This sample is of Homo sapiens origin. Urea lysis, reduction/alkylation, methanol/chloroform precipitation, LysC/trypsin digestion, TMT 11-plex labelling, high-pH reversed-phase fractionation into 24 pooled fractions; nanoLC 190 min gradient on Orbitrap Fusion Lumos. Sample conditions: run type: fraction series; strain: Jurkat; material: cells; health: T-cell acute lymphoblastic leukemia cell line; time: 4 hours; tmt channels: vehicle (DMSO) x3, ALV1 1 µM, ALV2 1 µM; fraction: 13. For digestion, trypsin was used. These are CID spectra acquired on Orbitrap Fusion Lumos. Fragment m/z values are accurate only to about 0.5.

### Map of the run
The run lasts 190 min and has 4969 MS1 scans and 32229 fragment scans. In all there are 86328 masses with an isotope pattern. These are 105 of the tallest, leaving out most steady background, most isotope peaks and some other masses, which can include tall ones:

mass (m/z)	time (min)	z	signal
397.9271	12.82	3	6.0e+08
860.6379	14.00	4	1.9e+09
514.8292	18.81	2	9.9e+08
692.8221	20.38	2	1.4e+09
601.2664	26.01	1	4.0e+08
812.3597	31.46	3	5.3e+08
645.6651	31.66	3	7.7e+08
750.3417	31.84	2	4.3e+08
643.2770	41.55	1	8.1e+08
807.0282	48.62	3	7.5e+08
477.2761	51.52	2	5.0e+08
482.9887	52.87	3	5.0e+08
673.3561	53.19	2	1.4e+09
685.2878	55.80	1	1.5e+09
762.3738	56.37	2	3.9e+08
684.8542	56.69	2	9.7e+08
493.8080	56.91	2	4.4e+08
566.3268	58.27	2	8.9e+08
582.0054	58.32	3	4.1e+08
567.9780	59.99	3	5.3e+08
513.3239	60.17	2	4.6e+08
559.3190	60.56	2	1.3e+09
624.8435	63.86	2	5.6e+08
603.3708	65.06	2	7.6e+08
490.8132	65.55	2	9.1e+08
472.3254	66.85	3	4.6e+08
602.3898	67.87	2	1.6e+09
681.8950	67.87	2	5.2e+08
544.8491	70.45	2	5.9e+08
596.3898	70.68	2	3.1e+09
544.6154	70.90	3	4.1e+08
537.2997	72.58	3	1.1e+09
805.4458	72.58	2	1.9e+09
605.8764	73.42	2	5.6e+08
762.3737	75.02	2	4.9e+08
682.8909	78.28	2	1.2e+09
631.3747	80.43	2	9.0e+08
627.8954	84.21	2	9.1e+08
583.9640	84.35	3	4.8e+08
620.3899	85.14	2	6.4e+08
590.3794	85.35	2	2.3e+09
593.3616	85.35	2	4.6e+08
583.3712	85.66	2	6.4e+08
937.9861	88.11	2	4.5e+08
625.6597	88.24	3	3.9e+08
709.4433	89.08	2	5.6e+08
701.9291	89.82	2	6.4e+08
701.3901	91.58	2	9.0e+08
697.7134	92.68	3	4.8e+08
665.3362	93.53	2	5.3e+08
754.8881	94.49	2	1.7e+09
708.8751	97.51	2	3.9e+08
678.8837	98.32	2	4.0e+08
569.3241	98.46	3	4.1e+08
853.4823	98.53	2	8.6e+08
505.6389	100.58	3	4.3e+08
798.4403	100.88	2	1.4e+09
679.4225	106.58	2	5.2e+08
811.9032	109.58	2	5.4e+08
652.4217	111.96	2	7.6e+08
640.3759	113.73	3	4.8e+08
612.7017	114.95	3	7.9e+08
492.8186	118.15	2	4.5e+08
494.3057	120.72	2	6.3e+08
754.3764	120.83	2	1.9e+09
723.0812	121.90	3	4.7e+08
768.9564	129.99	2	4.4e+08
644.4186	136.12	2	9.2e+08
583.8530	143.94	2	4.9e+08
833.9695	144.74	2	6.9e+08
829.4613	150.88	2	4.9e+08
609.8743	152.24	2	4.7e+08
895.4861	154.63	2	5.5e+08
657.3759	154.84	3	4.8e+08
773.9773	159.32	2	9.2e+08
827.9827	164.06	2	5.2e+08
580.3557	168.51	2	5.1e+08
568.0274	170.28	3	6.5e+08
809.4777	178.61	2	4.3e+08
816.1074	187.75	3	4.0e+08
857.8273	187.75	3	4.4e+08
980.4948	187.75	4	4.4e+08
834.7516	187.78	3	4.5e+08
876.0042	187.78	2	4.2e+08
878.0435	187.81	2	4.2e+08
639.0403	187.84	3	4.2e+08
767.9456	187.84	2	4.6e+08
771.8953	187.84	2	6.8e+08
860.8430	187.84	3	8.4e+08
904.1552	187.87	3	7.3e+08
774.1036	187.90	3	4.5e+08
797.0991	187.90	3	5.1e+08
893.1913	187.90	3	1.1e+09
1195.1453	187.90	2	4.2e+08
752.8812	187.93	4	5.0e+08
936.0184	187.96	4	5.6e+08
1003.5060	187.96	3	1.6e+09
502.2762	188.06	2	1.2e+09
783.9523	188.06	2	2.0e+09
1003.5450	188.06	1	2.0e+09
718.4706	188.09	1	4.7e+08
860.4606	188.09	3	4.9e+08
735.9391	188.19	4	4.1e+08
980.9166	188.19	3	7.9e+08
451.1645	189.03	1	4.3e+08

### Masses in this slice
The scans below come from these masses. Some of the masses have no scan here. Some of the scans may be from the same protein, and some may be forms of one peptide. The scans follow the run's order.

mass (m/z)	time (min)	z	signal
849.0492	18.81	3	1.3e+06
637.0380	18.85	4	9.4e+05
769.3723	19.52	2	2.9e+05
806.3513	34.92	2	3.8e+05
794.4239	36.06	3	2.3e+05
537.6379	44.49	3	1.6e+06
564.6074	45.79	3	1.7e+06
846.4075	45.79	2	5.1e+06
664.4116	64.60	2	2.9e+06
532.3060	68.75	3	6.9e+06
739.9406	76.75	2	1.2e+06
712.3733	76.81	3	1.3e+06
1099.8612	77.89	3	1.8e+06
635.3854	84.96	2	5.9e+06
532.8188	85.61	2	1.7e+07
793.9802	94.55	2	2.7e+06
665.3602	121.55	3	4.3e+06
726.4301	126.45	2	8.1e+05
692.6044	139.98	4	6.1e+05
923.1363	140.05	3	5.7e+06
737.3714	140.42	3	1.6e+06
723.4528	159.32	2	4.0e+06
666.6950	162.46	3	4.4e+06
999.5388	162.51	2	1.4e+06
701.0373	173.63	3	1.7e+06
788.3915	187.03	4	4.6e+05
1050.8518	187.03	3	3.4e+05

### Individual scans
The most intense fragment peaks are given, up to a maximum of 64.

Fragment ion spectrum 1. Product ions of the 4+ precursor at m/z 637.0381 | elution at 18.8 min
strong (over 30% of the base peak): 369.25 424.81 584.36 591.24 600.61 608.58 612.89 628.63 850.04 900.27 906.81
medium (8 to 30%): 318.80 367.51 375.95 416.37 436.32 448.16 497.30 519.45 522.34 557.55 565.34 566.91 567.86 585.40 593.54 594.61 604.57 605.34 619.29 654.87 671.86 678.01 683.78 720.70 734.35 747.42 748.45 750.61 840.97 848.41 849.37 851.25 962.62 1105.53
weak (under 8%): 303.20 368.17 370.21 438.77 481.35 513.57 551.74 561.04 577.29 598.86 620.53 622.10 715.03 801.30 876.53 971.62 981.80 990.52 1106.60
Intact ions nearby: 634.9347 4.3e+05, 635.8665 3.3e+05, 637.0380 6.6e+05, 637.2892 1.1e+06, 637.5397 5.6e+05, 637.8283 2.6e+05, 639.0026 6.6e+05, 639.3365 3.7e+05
Possible peptides:
- [+229.1629]-S[+79.9663]HAENPTASHVDNEYSQPPR (98%)
Peak identities: 369.25 is y3, 497.30 is y4, 584.36 is y5, 747.42 is y6, 876.53 is y7, 438.77 is y7(2+), 990.52 is y8, 1105.53 is y9, 715.03 is y12(2+), 750.61 is y13(2+), 849.37 is y15(2+), 566.91 is y15(3+), 906.81 is y16(2+), 303.20 is b3(2+), 734.35 is b4, 848.41 is b5, 424.81 is b5(2+), 519.45 is b12(3+), 557.55 is b13(3+), 900.27 is b14(2+), 600.61 is b14(3+), 654.87 is b15(3+), 683.78 is b16(3+), 436.32 is b2-H3PO4, 318.80 is b4-H3PO4(2+), 375.95 is b5-H3PO4(2+), 577.29 is a3, 448.16 is y11(3+) or b10(3+), 612.89 is precursor-H3PO4(4+), 370.21 is y3+i, 585.40 is y5+i, 748.45 is y6+i

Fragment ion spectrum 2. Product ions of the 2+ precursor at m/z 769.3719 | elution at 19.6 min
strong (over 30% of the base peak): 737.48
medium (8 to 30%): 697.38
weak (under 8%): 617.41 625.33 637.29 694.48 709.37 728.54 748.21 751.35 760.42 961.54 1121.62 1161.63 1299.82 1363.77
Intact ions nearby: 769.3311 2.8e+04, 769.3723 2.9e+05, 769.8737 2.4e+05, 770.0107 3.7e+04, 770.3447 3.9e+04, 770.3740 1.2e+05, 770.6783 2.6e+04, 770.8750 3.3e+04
Possible peptides:
- [+229.1629]-M[+15.9949]AESQEAELER (90%)
Peak identities: 961.54 is y8, 1121.62 is b8, 1363.77 is b10

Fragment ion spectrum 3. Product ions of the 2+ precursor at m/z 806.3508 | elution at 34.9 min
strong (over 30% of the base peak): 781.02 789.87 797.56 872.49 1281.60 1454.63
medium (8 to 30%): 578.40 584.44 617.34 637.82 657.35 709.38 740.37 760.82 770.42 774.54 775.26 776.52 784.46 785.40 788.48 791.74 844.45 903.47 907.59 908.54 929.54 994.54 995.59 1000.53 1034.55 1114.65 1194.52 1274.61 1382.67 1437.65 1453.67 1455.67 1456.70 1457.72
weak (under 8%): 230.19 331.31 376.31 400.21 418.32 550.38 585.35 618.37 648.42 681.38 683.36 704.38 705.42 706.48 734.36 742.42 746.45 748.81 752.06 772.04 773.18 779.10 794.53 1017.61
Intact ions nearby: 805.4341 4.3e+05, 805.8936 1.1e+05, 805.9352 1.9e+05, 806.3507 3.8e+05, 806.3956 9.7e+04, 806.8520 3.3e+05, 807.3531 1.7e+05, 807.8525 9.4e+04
Possible peptides:
- [+229.1629]-TSC[+57.0215]MYGANC[+57.0215]YR (99%)
Peak identities: 683.36 is y5, 740.37 is y6, 903.47 is y7, 1034.55 is y8, 1194.52 is y9, 1281.60 is y10, 331.31 is b1, 418.32 is b2, 578.40 is b3, 709.38 is b4, 872.49 is b5, 929.54 is b6, 1000.53 is b7, 1114.65 is b8, 1274.61 is b9, 1437.65 is b10, 1017.61 is y8-NH3, 400.21 is b2-H2O, 550.38 is a3, 681.38 is a4, 844.45 is a5, 797.56 is precursor-H2O(2+)

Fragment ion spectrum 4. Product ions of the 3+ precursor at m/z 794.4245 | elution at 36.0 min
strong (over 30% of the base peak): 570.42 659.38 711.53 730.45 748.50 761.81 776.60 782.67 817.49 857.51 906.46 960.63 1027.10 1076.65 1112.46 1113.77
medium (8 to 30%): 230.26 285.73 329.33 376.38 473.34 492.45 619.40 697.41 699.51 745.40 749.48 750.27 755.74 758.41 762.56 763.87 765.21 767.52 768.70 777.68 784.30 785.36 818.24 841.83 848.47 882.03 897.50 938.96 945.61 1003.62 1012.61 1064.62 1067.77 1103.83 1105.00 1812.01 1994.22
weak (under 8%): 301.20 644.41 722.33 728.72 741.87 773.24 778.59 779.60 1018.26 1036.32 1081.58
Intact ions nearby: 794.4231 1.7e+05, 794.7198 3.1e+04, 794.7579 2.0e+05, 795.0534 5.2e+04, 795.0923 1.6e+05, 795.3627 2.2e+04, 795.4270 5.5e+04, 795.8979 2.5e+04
Possible peptides:
- [+229.1629]-VYGNGQSEK[+229.1629]PDENEK[+229.1629] (99%)
Peak identities: 376.38 is y1, 619.40 is y3, 748.50 is y4, 960.63 is y6, 659.38 is y7(2+), 767.52 is y9(2+), 945.61 is y13(2+), 1027.10 is y14(2+), 329.33 is b1, 492.45 is b2, 848.47 is b6, 1064.62 is b8, 711.53 is b9(2+), 817.49 is b11(2+), 882.03 is b12(2+), 938.96 is b13(2+), 1003.62 is b14(2+), 730.45 is y4-H2O, 758.41 is y9-H2O(2+), 1018.26 is y14-H2O(2+), 749.48 is y4+i

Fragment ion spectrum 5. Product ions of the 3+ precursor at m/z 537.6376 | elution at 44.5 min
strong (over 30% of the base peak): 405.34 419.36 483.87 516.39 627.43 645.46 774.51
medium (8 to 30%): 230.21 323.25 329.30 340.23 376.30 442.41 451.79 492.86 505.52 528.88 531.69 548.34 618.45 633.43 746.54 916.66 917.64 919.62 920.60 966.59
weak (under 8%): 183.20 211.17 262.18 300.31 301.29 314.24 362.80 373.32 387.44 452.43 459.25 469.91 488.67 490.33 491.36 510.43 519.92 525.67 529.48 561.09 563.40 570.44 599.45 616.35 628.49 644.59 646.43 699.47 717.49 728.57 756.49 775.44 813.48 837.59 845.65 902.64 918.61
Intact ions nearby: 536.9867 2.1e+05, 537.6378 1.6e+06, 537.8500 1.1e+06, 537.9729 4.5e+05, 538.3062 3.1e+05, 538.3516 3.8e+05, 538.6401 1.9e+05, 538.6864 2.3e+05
Possible peptides:
- [+229.1629]-LM[+15.9949]HPIEPGDK[+229.1629] (99%)
Peak identities: 376.30 is y1, 491.36 is y2, 548.34 is y3, 645.46 is y4, 323.25 is y4(2+), 774.51 is y5, 492.86 is y7(2+), 490.33 is b2, 627.43 is b3, 362.80 is b4(2+), 837.59 is b5, 419.36 is b5(2+), 966.59 is b6, 483.87 is b6(2+), 618.45 is b9(2+), 756.49 is y5-H2O, 599.45 is a3, 531.69 is precursor-H2O(3+), 646.43 is y4+i, 775.44 is y5+i

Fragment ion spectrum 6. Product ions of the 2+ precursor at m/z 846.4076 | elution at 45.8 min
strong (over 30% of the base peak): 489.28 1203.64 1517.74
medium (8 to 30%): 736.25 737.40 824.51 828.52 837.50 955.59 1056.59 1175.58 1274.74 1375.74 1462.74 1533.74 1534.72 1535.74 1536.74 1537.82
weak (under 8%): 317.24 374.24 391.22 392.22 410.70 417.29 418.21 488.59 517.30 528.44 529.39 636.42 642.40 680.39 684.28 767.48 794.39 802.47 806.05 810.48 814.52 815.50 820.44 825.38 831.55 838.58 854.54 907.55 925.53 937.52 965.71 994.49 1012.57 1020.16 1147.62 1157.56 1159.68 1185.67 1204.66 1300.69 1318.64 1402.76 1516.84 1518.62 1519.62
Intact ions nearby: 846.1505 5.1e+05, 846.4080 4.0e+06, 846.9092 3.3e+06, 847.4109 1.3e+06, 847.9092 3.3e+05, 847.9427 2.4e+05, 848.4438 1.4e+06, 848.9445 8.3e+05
Possible peptides:
- [+229.1629]-SGDFTTSSYVQDR (99%)
Peak identities: 517.30 is y4, 680.39 is y5, 767.48 is y6, 854.54 is y7, 955.59 is y8, 1056.59 is y9, 1203.64 is y10, 1318.64 is y11, 1375.74 is y12, 317.24 is b1, 374.24 is b2, 489.28 is b3, 636.42 is b4, 737.40 is b5, 925.53 is b7, 1012.57 is b8, 1175.58 is b9, 1274.74 is b10, 1402.76 is b11, 1517.74 is b12, 937.52 is y8-H2O, 1185.67 is y10-H2O, 1300.69 is y11-H2O, 820.44 is b6-H2O, 907.55 is b7-H2O, 994.49 is b8-H2O, 1157.56 is b9-H2O, 810.48 is a6, 1147.62 is a9, 1204.66 is y10+i, 1518.62 is b12+i

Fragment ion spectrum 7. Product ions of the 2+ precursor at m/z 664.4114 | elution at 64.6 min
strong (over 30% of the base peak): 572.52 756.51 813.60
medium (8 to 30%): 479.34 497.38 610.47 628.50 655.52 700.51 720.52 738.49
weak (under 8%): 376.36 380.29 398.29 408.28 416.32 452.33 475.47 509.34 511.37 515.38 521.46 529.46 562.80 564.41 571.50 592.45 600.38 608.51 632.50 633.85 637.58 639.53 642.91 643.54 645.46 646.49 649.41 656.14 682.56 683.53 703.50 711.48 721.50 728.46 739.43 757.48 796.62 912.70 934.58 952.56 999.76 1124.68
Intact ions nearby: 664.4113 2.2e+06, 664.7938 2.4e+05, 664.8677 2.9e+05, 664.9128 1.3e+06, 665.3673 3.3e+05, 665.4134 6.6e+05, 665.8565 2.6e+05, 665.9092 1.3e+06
Possible peptides:
- VGTASVLQPVK[+229.1629] (99%)
Peak identities: 376.36 is y1, 475.47 is y2, 572.52 is y3, 700.51 is y4, 813.60 is y5, 912.70 is y6, 999.76 is y7, 416.32 is b5, 515.38 is b6, 628.50 is b7, 756.51 is b8, 952.56 is b10, 682.56 is y4-H2O, 683.53 is y4-NH3, 398.29 is b5-H2O, 497.38 is b6-H2O, 610.47 is b7-H2O, 738.49 is b8-H2O, 600.38 is a7, 655.52 is precursor-H2O(2+), 757.48 is b8+i

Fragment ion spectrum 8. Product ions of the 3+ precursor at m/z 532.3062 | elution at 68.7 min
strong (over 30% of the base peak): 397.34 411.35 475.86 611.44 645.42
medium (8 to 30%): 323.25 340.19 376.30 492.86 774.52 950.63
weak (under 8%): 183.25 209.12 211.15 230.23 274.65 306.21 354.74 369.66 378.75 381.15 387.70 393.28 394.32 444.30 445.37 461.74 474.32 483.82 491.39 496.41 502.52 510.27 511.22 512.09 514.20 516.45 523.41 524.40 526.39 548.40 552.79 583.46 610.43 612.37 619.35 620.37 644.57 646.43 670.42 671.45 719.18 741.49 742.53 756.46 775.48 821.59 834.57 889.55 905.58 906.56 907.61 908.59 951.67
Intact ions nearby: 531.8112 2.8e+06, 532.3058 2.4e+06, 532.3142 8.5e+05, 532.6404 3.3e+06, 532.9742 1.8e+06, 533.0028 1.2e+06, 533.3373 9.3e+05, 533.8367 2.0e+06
Compared with scan 5, the neutral mass is about 15.99 Da lighter. Shared peaks include scan 5's y1, y2, y3, y4, y4(2+), y5 and y7(2+). Moved by the same mass, divided by the ion's charge: that scan's b3 to 611.44, b4(2+) to 354.74, b5 to 821.59, b5(2+) to 411.35, b6 to 950.63.
Possible peptides:
- [+229.1629]-LMHPIEPGDK[+229.1629] (99%)
Peak identities: 376.30 is y1, 491.39 is y2, 548.40 is y3, 645.42 is y4, 323.25 is y4(2+), 774.52 is y5, 387.70 is y5(2+), 444.30 is y6(2+), 492.86 is y7(2+), 611.44 is b3, 306.21 is b3(2+), 354.74 is b4(2+), 821.59 is b5, 411.35 is b5(2+), 950.63 is b6, 475.86 is b6(2+), 610.43 is b9(2+), 756.46 is y5-H2O, 583.46 is a3, 612.37 is b3+i, 646.43 is y4+i, 775.48 is y5+i, 951.67 is b6+i

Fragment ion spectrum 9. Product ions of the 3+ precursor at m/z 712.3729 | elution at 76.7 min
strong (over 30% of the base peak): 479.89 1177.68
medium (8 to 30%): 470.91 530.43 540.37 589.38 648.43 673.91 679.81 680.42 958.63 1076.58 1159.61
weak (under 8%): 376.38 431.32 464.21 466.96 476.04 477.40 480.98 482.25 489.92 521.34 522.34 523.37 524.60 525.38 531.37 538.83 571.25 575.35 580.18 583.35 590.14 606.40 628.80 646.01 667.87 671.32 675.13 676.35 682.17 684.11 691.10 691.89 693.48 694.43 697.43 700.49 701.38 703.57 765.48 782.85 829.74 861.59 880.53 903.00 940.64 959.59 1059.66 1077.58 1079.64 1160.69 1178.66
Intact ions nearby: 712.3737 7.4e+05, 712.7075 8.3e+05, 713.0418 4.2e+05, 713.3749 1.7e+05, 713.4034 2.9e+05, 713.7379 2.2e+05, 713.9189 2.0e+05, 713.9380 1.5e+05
Possible peptides:
- [+229.1629]-TPSSS[+79.9663]PPITPPASETK[+229.1629] (50%)
- [+229.1629]-TPSS[+79.9663]SPPITPPASETK[+229.1629] (20%)
- [+229.1629]-TPS[+79.9663]SSPPITPPASETK[+229.1629] (15%)
- [+229.1629]-T[+79.9663]PSSSPPITPPASETK[+229.1629] (15%)
The peaks do not settle the modification site.
Peak identities (top candidate): 376.38 is y1, 477.40 is y2, 606.40 is y3, 693.48 is y4, 861.59 is y6, 431.32 is y6(2+), 958.63 is y7, 479.89 is y7(2+), 1059.66 is y8, 530.43 is y8(2+), 684.11 is y11(2+), 903.00 is y15(2+), 1076.58 is b8, 538.83 is b8(2+), 1177.68 is b9, 765.48 is b13(2+), 880.53 is b15(2+), 940.64 is y7-H2O, 1079.64 is b9-H3PO4, 1159.61 is b9-H2O, 540.37 is b9-H3PO4(2+), 679.81 is precursor-H3PO4(3+), 694.43 is y4+i, 959.59 is y7+i, 1077.58 is b8+i, 1160.69 is b9-H2O+i, 1178.66 is b9+i

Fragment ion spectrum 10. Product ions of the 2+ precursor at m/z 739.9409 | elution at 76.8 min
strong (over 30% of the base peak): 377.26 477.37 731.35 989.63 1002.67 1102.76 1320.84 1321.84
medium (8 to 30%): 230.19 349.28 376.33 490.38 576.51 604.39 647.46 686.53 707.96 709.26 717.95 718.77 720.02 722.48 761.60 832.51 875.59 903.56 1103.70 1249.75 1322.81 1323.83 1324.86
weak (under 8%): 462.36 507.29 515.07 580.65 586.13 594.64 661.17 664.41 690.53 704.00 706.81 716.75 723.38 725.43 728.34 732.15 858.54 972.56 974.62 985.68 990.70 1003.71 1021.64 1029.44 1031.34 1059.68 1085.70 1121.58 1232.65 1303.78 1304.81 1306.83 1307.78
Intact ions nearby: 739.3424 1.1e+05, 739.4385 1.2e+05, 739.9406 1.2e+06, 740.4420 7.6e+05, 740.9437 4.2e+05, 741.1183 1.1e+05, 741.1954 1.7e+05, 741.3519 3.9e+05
Possible peptides:
- [+229.1629]-FINNNAVTK[+229.1629] (99%)
Peak identities: 376.33 is y1, 477.37 is y2, 647.46 is y4, 761.60 is y5, 875.59 is y6, 989.63 is y7, 1102.76 is y8, 377.26 is b1, 490.38 is b2, 604.39 is b3, 832.51 is b5, 903.56 is b6, 1002.67 is b7, 1103.70 is b8, 858.54 is y6-NH3, 972.56 is y7-NH3, 985.68 is b7-NH3, 349.28 is a1, 462.36 is a2, 690.53 is a4, 974.62 is a7, 576.51 is y3 or a3, 731.35 is precursor-H2O(2+), 990.70 is y7+i, 1003.71 is b7+i

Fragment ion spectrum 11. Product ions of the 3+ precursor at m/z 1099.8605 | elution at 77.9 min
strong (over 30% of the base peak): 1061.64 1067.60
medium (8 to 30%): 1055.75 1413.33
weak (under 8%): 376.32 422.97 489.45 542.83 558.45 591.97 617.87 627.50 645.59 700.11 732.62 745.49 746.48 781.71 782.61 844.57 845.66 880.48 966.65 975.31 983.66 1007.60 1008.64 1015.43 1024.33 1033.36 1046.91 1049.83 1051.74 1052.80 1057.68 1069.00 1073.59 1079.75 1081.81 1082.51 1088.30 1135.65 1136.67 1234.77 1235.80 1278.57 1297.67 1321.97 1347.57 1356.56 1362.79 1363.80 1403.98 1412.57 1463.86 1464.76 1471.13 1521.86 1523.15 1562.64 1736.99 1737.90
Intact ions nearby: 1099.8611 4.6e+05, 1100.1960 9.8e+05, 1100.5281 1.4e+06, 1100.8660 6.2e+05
Possible peptides:
- [+229.1629]-QATTNVYQVQTGSEYTDTSNHSS[+79.9663]LK[+229.1629] (65%)
- [+229.1629]-QATTNVYQVQTGSEYTDTSNHS[+79.9663]SLK[+229.1629] (30%)
The peaks do not settle the modification site.
Peak identities (top candidate): 376.32 is y1, 489.45 is y2, 745.49 is b5, 844.57 is b6, 1007.60 is b7, 1135.65 is b8, 1234.77 is b9, 1362.79 is b10, 1321.97 is b22(2+), 558.45 is y3-H3PO4, 645.59 is y4-H3PO4, 1356.56 is b23-H3PO4(2+), 1067.60 is precursor-H3PO4(3+), 746.48 is b5+i, 845.66 is b6+i, 1008.64 is b7+i, 1136.67 is b8+i, 1235.80 is b9+i, 1363.80 is b10+i

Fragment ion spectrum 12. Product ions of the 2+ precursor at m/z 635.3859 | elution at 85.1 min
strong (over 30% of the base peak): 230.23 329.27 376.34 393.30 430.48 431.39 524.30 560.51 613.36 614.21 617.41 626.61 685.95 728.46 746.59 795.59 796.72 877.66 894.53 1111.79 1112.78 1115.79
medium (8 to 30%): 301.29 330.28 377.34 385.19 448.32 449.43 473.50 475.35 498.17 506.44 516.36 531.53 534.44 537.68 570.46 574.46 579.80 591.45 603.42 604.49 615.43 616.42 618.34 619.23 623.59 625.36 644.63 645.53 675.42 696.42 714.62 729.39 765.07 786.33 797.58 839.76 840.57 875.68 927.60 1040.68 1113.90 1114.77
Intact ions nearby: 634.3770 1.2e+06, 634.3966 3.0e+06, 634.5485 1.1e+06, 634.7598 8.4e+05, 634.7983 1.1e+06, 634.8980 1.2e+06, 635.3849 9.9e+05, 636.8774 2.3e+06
Possible peptides:
- [+229.1629]-YMTAVVK[+229.1629] (99%)
Peak identities: 376.34 is y1, 475.35 is y2, 574.46 is y3, 645.53 is y4, 746.59 is y5, 877.66 is y6, 393.30 is b1, 524.30 is b2, 625.36 is b3, 696.42 is b4, 795.59 is b5, 894.53 is b6, 626.61 is precursor-H2O(2+), 377.34 is y1+i

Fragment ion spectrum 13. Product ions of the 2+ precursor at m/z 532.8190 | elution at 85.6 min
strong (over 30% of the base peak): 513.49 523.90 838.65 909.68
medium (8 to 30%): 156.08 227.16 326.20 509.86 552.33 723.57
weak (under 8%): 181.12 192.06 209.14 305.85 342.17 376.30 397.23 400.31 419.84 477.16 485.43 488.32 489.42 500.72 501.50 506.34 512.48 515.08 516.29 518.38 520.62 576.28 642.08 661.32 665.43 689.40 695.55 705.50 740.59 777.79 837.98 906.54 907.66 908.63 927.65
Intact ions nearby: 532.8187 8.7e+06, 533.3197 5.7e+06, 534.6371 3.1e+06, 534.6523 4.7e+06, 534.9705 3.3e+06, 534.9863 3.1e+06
Possible peptides:
- [+229.1629]-GIIPLDAH (99%)
Peak identities: 156.08 is y1, 227.16 is y2, 342.17 is y3, 552.33 is y5, 400.31 is b2, 513.49 is b3, 723.57 is b5, 838.65 is b6, 909.68 is b7, 209.14 is y2-H2O, 523.90 is precursor-H2O(2+)

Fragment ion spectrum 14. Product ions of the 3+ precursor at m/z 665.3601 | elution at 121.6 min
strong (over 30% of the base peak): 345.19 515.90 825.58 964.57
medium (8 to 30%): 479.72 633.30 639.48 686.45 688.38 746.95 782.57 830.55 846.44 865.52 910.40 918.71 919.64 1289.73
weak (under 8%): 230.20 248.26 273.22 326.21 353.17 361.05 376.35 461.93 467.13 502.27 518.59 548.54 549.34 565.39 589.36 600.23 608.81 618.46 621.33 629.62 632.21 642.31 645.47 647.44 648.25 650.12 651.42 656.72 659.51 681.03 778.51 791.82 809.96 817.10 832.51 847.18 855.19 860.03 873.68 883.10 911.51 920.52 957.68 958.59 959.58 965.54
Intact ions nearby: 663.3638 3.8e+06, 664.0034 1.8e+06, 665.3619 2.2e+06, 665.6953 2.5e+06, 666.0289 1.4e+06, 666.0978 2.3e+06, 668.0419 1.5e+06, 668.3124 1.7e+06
Possible peptides:
- [+229.1629]-N[+0.9840]GFRPLDVSLYAQQR (98%)
Peak identities: 502.27 is y4, 778.51 is y6, 865.52 is y7, 964.57 is y8, 1289.73 is y11, 645.47 is y11(2+), 825.58 is y14(2+), 345.19 is b1, 549.34 is b3, 515.90 is b7(2+), 565.39 is b8(2+), 608.81 is b9(2+), 746.95 is b11(2+), 782.57 is b12(2+), 846.44 is b13(2+), 910.40 is b14(2+), 647.44 is y5-H2O, 688.38 is b4-NH3, 965.54 is y8+i

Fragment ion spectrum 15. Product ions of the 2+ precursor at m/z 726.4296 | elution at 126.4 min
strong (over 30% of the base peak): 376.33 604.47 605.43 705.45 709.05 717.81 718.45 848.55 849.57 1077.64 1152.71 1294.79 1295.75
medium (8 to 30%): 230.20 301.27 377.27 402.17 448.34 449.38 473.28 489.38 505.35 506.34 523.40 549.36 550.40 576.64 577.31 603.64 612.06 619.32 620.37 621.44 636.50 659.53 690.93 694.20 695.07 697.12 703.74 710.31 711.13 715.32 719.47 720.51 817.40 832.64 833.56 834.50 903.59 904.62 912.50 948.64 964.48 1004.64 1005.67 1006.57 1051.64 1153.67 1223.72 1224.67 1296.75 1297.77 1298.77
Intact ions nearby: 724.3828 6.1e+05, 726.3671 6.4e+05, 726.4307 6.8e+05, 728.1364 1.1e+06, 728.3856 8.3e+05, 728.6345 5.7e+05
Possible peptides:
- [+229.1629]-AFTALDVEK[+229.1629] (99%)
Peak identities: 376.33 is y1, 505.35 is y2, 604.47 is y3, 719.47 is y4, 832.64 is y5, 903.59 is y6, 1004.64 is y7, 576.64 is y8(2+), 301.27 is b1, 448.34 is b2, 549.36 is b3, 620.37 is b4, 848.55 is b6, 717.81 is precursor-H2O(2+), 377.27 is y1+i

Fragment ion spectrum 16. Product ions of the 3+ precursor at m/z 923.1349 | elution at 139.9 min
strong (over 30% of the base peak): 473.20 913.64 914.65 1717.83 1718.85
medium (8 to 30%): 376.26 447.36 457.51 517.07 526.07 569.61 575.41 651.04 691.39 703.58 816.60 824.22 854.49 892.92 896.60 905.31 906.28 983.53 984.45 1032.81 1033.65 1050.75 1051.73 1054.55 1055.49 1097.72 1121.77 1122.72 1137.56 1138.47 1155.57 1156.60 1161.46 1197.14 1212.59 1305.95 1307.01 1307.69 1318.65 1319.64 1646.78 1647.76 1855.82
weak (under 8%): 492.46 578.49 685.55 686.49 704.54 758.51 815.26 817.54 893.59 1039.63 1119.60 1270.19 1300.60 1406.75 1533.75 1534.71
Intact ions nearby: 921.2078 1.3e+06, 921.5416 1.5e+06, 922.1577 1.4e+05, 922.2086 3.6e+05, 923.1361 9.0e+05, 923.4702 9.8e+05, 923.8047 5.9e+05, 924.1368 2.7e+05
Possible peptides:
- [+229.1629]-DWC[+57.0215]YEATYSQLAHPIQQAK[+229.1629] (99%)
Peak identities: 376.26 is y1, 447.36 is y2, 575.41 is y3, 816.60 is y5, 913.64 is y6, 457.51 is y6(2+), 1050.75 is y7, 526.07 is y7(2+), 1121.77 is y8, 892.92 is y14(2+), 1212.59 is y18(2+), 691.39 is b3, 854.49 is b4, 983.53 is b5, 492.46 is b5(2+), 1054.55 is b6, 1155.57 is b7, 578.49 is b7(2+), 1318.65 is b8, 1533.75 is b10, 1646.78 is b11, 824.22 is b11(2+), 1717.83 is b12, 1161.46 is b17(2+), 685.55 is y4-H2O, 686.49 is y4-NH3, 896.60 is y6-NH3, 1137.56 is b7-H2O, 1300.60 is b8-H2O, 758.51 is b10-H2O(2+), 703.58 is y4 or b9(2+), 817.54 is y5+i, 914.65 is y6+i, 984.45 is b5+i, 1051.73 is y7+i, 1055.49 is b6+i, 1122.72 is y8+i, 1138.47 is b7-H2O+i, 1156.60 is b7+i, 1319.64 is b8+i, 1534.71 is b10+i

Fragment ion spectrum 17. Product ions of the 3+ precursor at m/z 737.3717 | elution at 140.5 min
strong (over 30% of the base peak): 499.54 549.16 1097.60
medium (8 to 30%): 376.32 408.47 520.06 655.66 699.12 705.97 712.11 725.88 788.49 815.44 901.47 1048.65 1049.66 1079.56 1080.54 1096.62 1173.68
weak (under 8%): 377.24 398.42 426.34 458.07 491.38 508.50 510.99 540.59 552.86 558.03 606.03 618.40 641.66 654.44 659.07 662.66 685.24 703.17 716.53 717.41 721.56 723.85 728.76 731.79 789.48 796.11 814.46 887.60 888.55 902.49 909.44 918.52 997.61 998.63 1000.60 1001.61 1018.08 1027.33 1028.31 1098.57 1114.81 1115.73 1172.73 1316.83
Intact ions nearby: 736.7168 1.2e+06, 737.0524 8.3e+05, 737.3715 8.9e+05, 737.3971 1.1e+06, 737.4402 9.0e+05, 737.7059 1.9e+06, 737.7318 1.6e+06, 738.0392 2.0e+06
Possible peptides:
- [+229.1629]-C[+57.0215]LLGDVLGDHSC[+57.0215]YDK[+229.1629] (99%)
Peak identities: 376.32 is y1, 491.38 is y2, 654.44 is y3, 814.46 is y4, 901.47 is y5, 606.03 is y8(2+), 712.11 is y10(2+), 788.49 is b5, 887.60 is b6, 1000.60 is b7, 1172.73 is b9, 655.66 is b10(2+), 699.12 is b11(2+), 377.24 is y1+i, 789.48 is b5+i

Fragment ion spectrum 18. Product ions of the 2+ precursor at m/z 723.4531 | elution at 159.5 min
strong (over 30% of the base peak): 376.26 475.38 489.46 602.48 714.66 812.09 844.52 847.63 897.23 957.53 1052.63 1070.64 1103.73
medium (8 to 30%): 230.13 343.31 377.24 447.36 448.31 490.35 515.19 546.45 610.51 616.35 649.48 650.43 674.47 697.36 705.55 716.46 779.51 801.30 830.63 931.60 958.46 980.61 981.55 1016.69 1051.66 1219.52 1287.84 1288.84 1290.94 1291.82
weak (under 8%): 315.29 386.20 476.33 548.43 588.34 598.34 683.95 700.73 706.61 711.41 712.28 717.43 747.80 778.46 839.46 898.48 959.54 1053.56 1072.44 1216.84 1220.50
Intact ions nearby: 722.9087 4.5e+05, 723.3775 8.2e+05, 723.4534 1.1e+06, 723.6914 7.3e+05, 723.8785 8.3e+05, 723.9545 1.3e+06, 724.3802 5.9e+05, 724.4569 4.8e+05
Possible peptides:
- [+229.1629]-ISGELDILK[+229.1629] (99%)
Peak identities: 376.26 is y1, 489.46 is y2, 602.48 is y3, 830.63 is y5, 1016.69 is y7, 1103.73 is y8, 343.31 is b1, 616.35 is b4, 844.52 is b6, 957.53 is b7, 1070.64 is b8, 598.34 is b4-H2O, 711.41 is b5-H2O, 1052.63 is b8-H2O, 315.29 is a1, 588.34 is a4, 714.66 is precursor-H2O(2+), 377.24 is y1+i, 490.35 is y2+i, 958.46 is b7+i, 1053.56 is b8-H2O+i

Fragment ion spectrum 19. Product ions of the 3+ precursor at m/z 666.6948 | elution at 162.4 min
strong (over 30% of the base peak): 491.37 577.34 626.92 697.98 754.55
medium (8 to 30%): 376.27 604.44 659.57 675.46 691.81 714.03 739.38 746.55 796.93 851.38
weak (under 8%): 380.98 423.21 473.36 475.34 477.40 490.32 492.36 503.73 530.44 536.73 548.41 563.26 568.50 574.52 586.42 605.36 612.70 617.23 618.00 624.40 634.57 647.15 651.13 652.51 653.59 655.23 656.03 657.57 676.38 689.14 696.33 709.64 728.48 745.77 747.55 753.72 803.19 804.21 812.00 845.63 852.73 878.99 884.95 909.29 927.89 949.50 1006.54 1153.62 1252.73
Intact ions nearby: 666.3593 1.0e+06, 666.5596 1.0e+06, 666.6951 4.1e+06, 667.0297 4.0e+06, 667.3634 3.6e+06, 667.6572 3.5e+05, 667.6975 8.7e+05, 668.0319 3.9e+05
Possible peptides:
- [+229.1629]-SAFNNDAGFVAALDK[+229.1629] (99%)
Peak identities: 376.27 is y1, 491.37 is y2, 604.44 is y3, 675.46 is y4, 746.55 is y5, 845.63 is y6, 949.50 is b7, 475.34 is b7(2+), 1006.54 is b8, 1153.62 is b9, 577.34 is b9(2+), 1252.73 is b10, 626.92 is b10(2+), 697.98 is b12(2+), 754.55 is b13(2+), 812.00 is b14(2+), 473.36 is y2-H2O, 586.42 is y3-H2O, 728.48 is y5-H2O, 796.93 is y13-H2O(2+), 492.36 is y2+i, 605.36 is y3+i, 676.38 is y4+i, 747.55 is y5+i

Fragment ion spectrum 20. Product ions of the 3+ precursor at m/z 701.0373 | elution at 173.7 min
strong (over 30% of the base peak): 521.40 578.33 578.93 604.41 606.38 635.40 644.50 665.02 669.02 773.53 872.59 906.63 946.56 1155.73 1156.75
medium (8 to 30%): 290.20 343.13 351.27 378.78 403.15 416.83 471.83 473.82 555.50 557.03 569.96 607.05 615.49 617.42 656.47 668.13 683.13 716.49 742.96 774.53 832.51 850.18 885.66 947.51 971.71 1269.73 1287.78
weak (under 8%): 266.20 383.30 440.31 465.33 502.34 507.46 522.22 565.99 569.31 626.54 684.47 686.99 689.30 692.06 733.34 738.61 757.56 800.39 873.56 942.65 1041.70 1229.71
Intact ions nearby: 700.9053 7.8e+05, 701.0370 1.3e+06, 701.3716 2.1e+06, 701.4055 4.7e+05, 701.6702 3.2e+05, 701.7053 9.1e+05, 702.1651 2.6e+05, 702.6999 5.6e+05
Possible peptides:
- [+229.1629]-YPNPMNPSVVGVDVLDR (99%)
Peak identities: 290.20 is y2, 502.34 is y4, 617.42 is y5, 716.49 is y6, 773.53 is y7, 872.59 is y8, 971.71 is y9, 1155.73 is y11, 578.33 is y11(2+), 1269.73 is y12, 635.40 is y12(2+), 604.41 is b3, 351.27 is b4(2+), 832.51 is b5, 416.83 is b5(2+), 946.56 is b6, 473.82 is b6(2+), 565.99 is b8(2+), 1229.71 is b9, 615.49 is b9(2+), 665.02 is b10(2+), 742.96 is b12(2+), 850.18 is b14(2+), 906.63 is b15(2+), 1041.70 is y10-NH3, 569.31 is y11-H2O(2+), 626.54 is y12-H2O(2+), 692.06 is y13-H2O(2+), 557.03 is b8-H2O(2+), 606.38 is b9-H2O(2+), 774.53 is y7+i, 873.56 is y8+i, 947.51 is b6+i

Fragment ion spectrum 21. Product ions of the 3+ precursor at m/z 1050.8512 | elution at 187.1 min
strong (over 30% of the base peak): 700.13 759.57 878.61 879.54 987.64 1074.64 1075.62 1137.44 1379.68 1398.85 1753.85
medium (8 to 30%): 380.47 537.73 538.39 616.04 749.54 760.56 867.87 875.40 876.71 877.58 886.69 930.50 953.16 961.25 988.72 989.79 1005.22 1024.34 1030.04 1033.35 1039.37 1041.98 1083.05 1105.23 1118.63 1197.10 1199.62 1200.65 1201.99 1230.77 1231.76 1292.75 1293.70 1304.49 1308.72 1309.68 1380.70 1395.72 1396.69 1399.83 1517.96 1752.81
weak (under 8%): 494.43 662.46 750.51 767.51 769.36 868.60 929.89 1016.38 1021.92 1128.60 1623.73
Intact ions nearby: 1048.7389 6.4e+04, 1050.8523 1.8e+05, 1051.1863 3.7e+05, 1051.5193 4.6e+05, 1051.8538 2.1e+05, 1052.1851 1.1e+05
Possible peptides:
- [+229.1629]-GAFMLEPEGMSPM[+15.9949]EPAGVSPMPGTQK[+229.1629] (90%)
- [+229.1629]-GAFMLEPEGM[+15.9949]SPMEPAGVSPMPGTQK[+229.1629] (5%)
The peaks do not settle the modification site.
Peak identities (top candidate): 662.46 is y4, 759.57 is y5, 380.47 is y5(2+), 987.64 is y7, 494.43 is y7(2+), 1074.64 is y8, 1230.77 is y10, 616.04 is y10(2+), 1398.85 is y12, 700.13 is y12(2+), 886.69 is y15(2+), 929.89 is y16(2+), 1024.34 is y18(2+), 1137.44 is y20(2+), 1201.99 is y21(2+), 749.54 is b5, 878.61 is b6, 1292.75 is b10, 1379.68 is b11, 1623.73 is b13, 1752.81 is b14, 961.25 is b16(2+), 1039.37 is b18(2+), 867.87 is b14-H2O(2+), 1030.04 is b18-H2O(2+), 760.56 is y5+i, 879.54 is b6+i, 988.72 is y7+i, 1075.62 is y8+i, 1231.76 is y10+i, 1293.70 is b10+i, 1380.70 is b11+i, 1399.83 is y12+i, 1753.85 is b14+i

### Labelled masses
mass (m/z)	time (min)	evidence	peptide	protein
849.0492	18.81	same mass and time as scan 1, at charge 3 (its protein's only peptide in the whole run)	[+229.1629]-S[+79.9663]HAENPTASHVDNEYSQPPR	CD5 (rests on one peptide)
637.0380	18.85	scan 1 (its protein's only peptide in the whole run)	[+229.1629]-S[+79.9663]HAENPTASHVDNEYSQPPR	CD5 (rests on one peptide)
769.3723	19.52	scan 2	[+229.1629]-M[+15.9949]AESQEAELER	AKAP9
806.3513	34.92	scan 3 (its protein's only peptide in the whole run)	[+229.1629]-TSC[+57.0215]MYGANC[+57.0215]YR	APLF (rests on one peptide)
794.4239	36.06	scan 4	[+229.1629]-VYGNGQSEK[+229.1629]PDENEK[+229.1629]	TTC27
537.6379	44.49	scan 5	[+229.1629]-LM[+15.9949]HPIEPGDK[+229.1629]	DEF6
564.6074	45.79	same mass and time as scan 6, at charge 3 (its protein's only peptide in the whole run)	[+229.1629]-SGDFTTSSYVQDR	MARCHF7 (rests on one peptide)
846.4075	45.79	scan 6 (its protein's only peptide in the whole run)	[+229.1629]-SGDFTTSSYVQDR	MARCHF7 (rests on one peptide)
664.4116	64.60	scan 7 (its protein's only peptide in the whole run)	VGTASVLQPVK[+229.1629]	QRICH1 (rests on one peptide)
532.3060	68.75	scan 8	[+229.1629]-LMHPIEPGDK[+229.1629]	DEF6
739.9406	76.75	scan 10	[+229.1629]-FINNNAVTK[+229.1629]	CUL1
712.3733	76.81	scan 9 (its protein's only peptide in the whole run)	[+229.1629]-TPSSS[+79.9663]PPITPPASETK[+229.1629] (site uncertain)	DTL (rests on one peptide)
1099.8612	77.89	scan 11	[+229.1629]-QATTNVYQVQTGSEYTDTSNHSS[+79.9663]LK[+229.1629] (site uncertain)	GIT2
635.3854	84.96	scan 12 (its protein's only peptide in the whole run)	[+229.1629]-YMTAVVK[+229.1629]	CYBA (rests on one peptide)
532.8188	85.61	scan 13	[+229.1629]-GIIPLDAH	DEF6
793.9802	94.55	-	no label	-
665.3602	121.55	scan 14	[+229.1629]-N[+0.9840]GFRPLDVSLYAQQR	LARP4B
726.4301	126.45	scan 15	[+229.1629]-AFTALDVEK[+229.1629]	DEF6
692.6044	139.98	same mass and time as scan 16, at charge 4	[+229.1629]-DWC[+57.0215]YEATYSQLAHPIQQAK[+229.1629]	TIMM44
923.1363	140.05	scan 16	[+229.1629]-DWC[+57.0215]YEATYSQLAHPIQQAK[+229.1629]	TIMM44
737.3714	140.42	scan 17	[+229.1629]-C[+57.0215]LLGDVLGDHSC[+57.0215]YDK[+229.1629]	TTC27
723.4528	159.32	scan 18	[+229.1629]-ISGELDILK[+229.1629]	TIMM44
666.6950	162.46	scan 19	[+229.1629]-SAFNNDAGFVAALDK[+229.1629]	CUL1
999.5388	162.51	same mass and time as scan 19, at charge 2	[+229.1629]-SAFNNDAGFVAALDK[+229.1629]	CUL1
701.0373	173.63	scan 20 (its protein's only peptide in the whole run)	[+229.1629]-YPNPMNPSVVGVDVLDR	PRELID3B (rests on one peptide)
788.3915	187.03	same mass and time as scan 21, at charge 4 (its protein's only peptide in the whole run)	[+229.1629]-GAFMLEPEGMSPM[+15.9949]EPAGVSPMPGTQK[+229.1629] (site uncertain)	NCAPH2 (rests on one peptide)
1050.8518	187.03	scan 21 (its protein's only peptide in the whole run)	[+229.1629]-GAFMLEPEGMSPM[+15.9949]EPAGVSPMPGTQK[+229.1629] (site uncertain)	NCAPH2 (rests on one peptide)

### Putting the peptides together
- Scans 4 and 17: 2 peptides of Tetratricopeptide repeat protein 27 (TTC27, Q6P3X3). These scans cover residues 503-517 and 718-732 of its 843 residues.
- Scans 5, 8, 13 and 15: 3 peptides of Differentially expressed in FDCP 6 homolog (DEF6, Q9H4E7). These scans cover residues 14-22, 258-265 and 550-559 of its 631 residues.
- Scans 10 and 19: 2 peptides of Cullin-1 (CUL1, Q13616). These scans cover residues 383-397 and 402-410 of its 776 residues.
- Scans 16 and 18: 2 peptides of Mitochondrial import inner membrane translocase subunit TIM44 (TIMM44, O43615). These scans cover residues 332-359 of its 452 residues.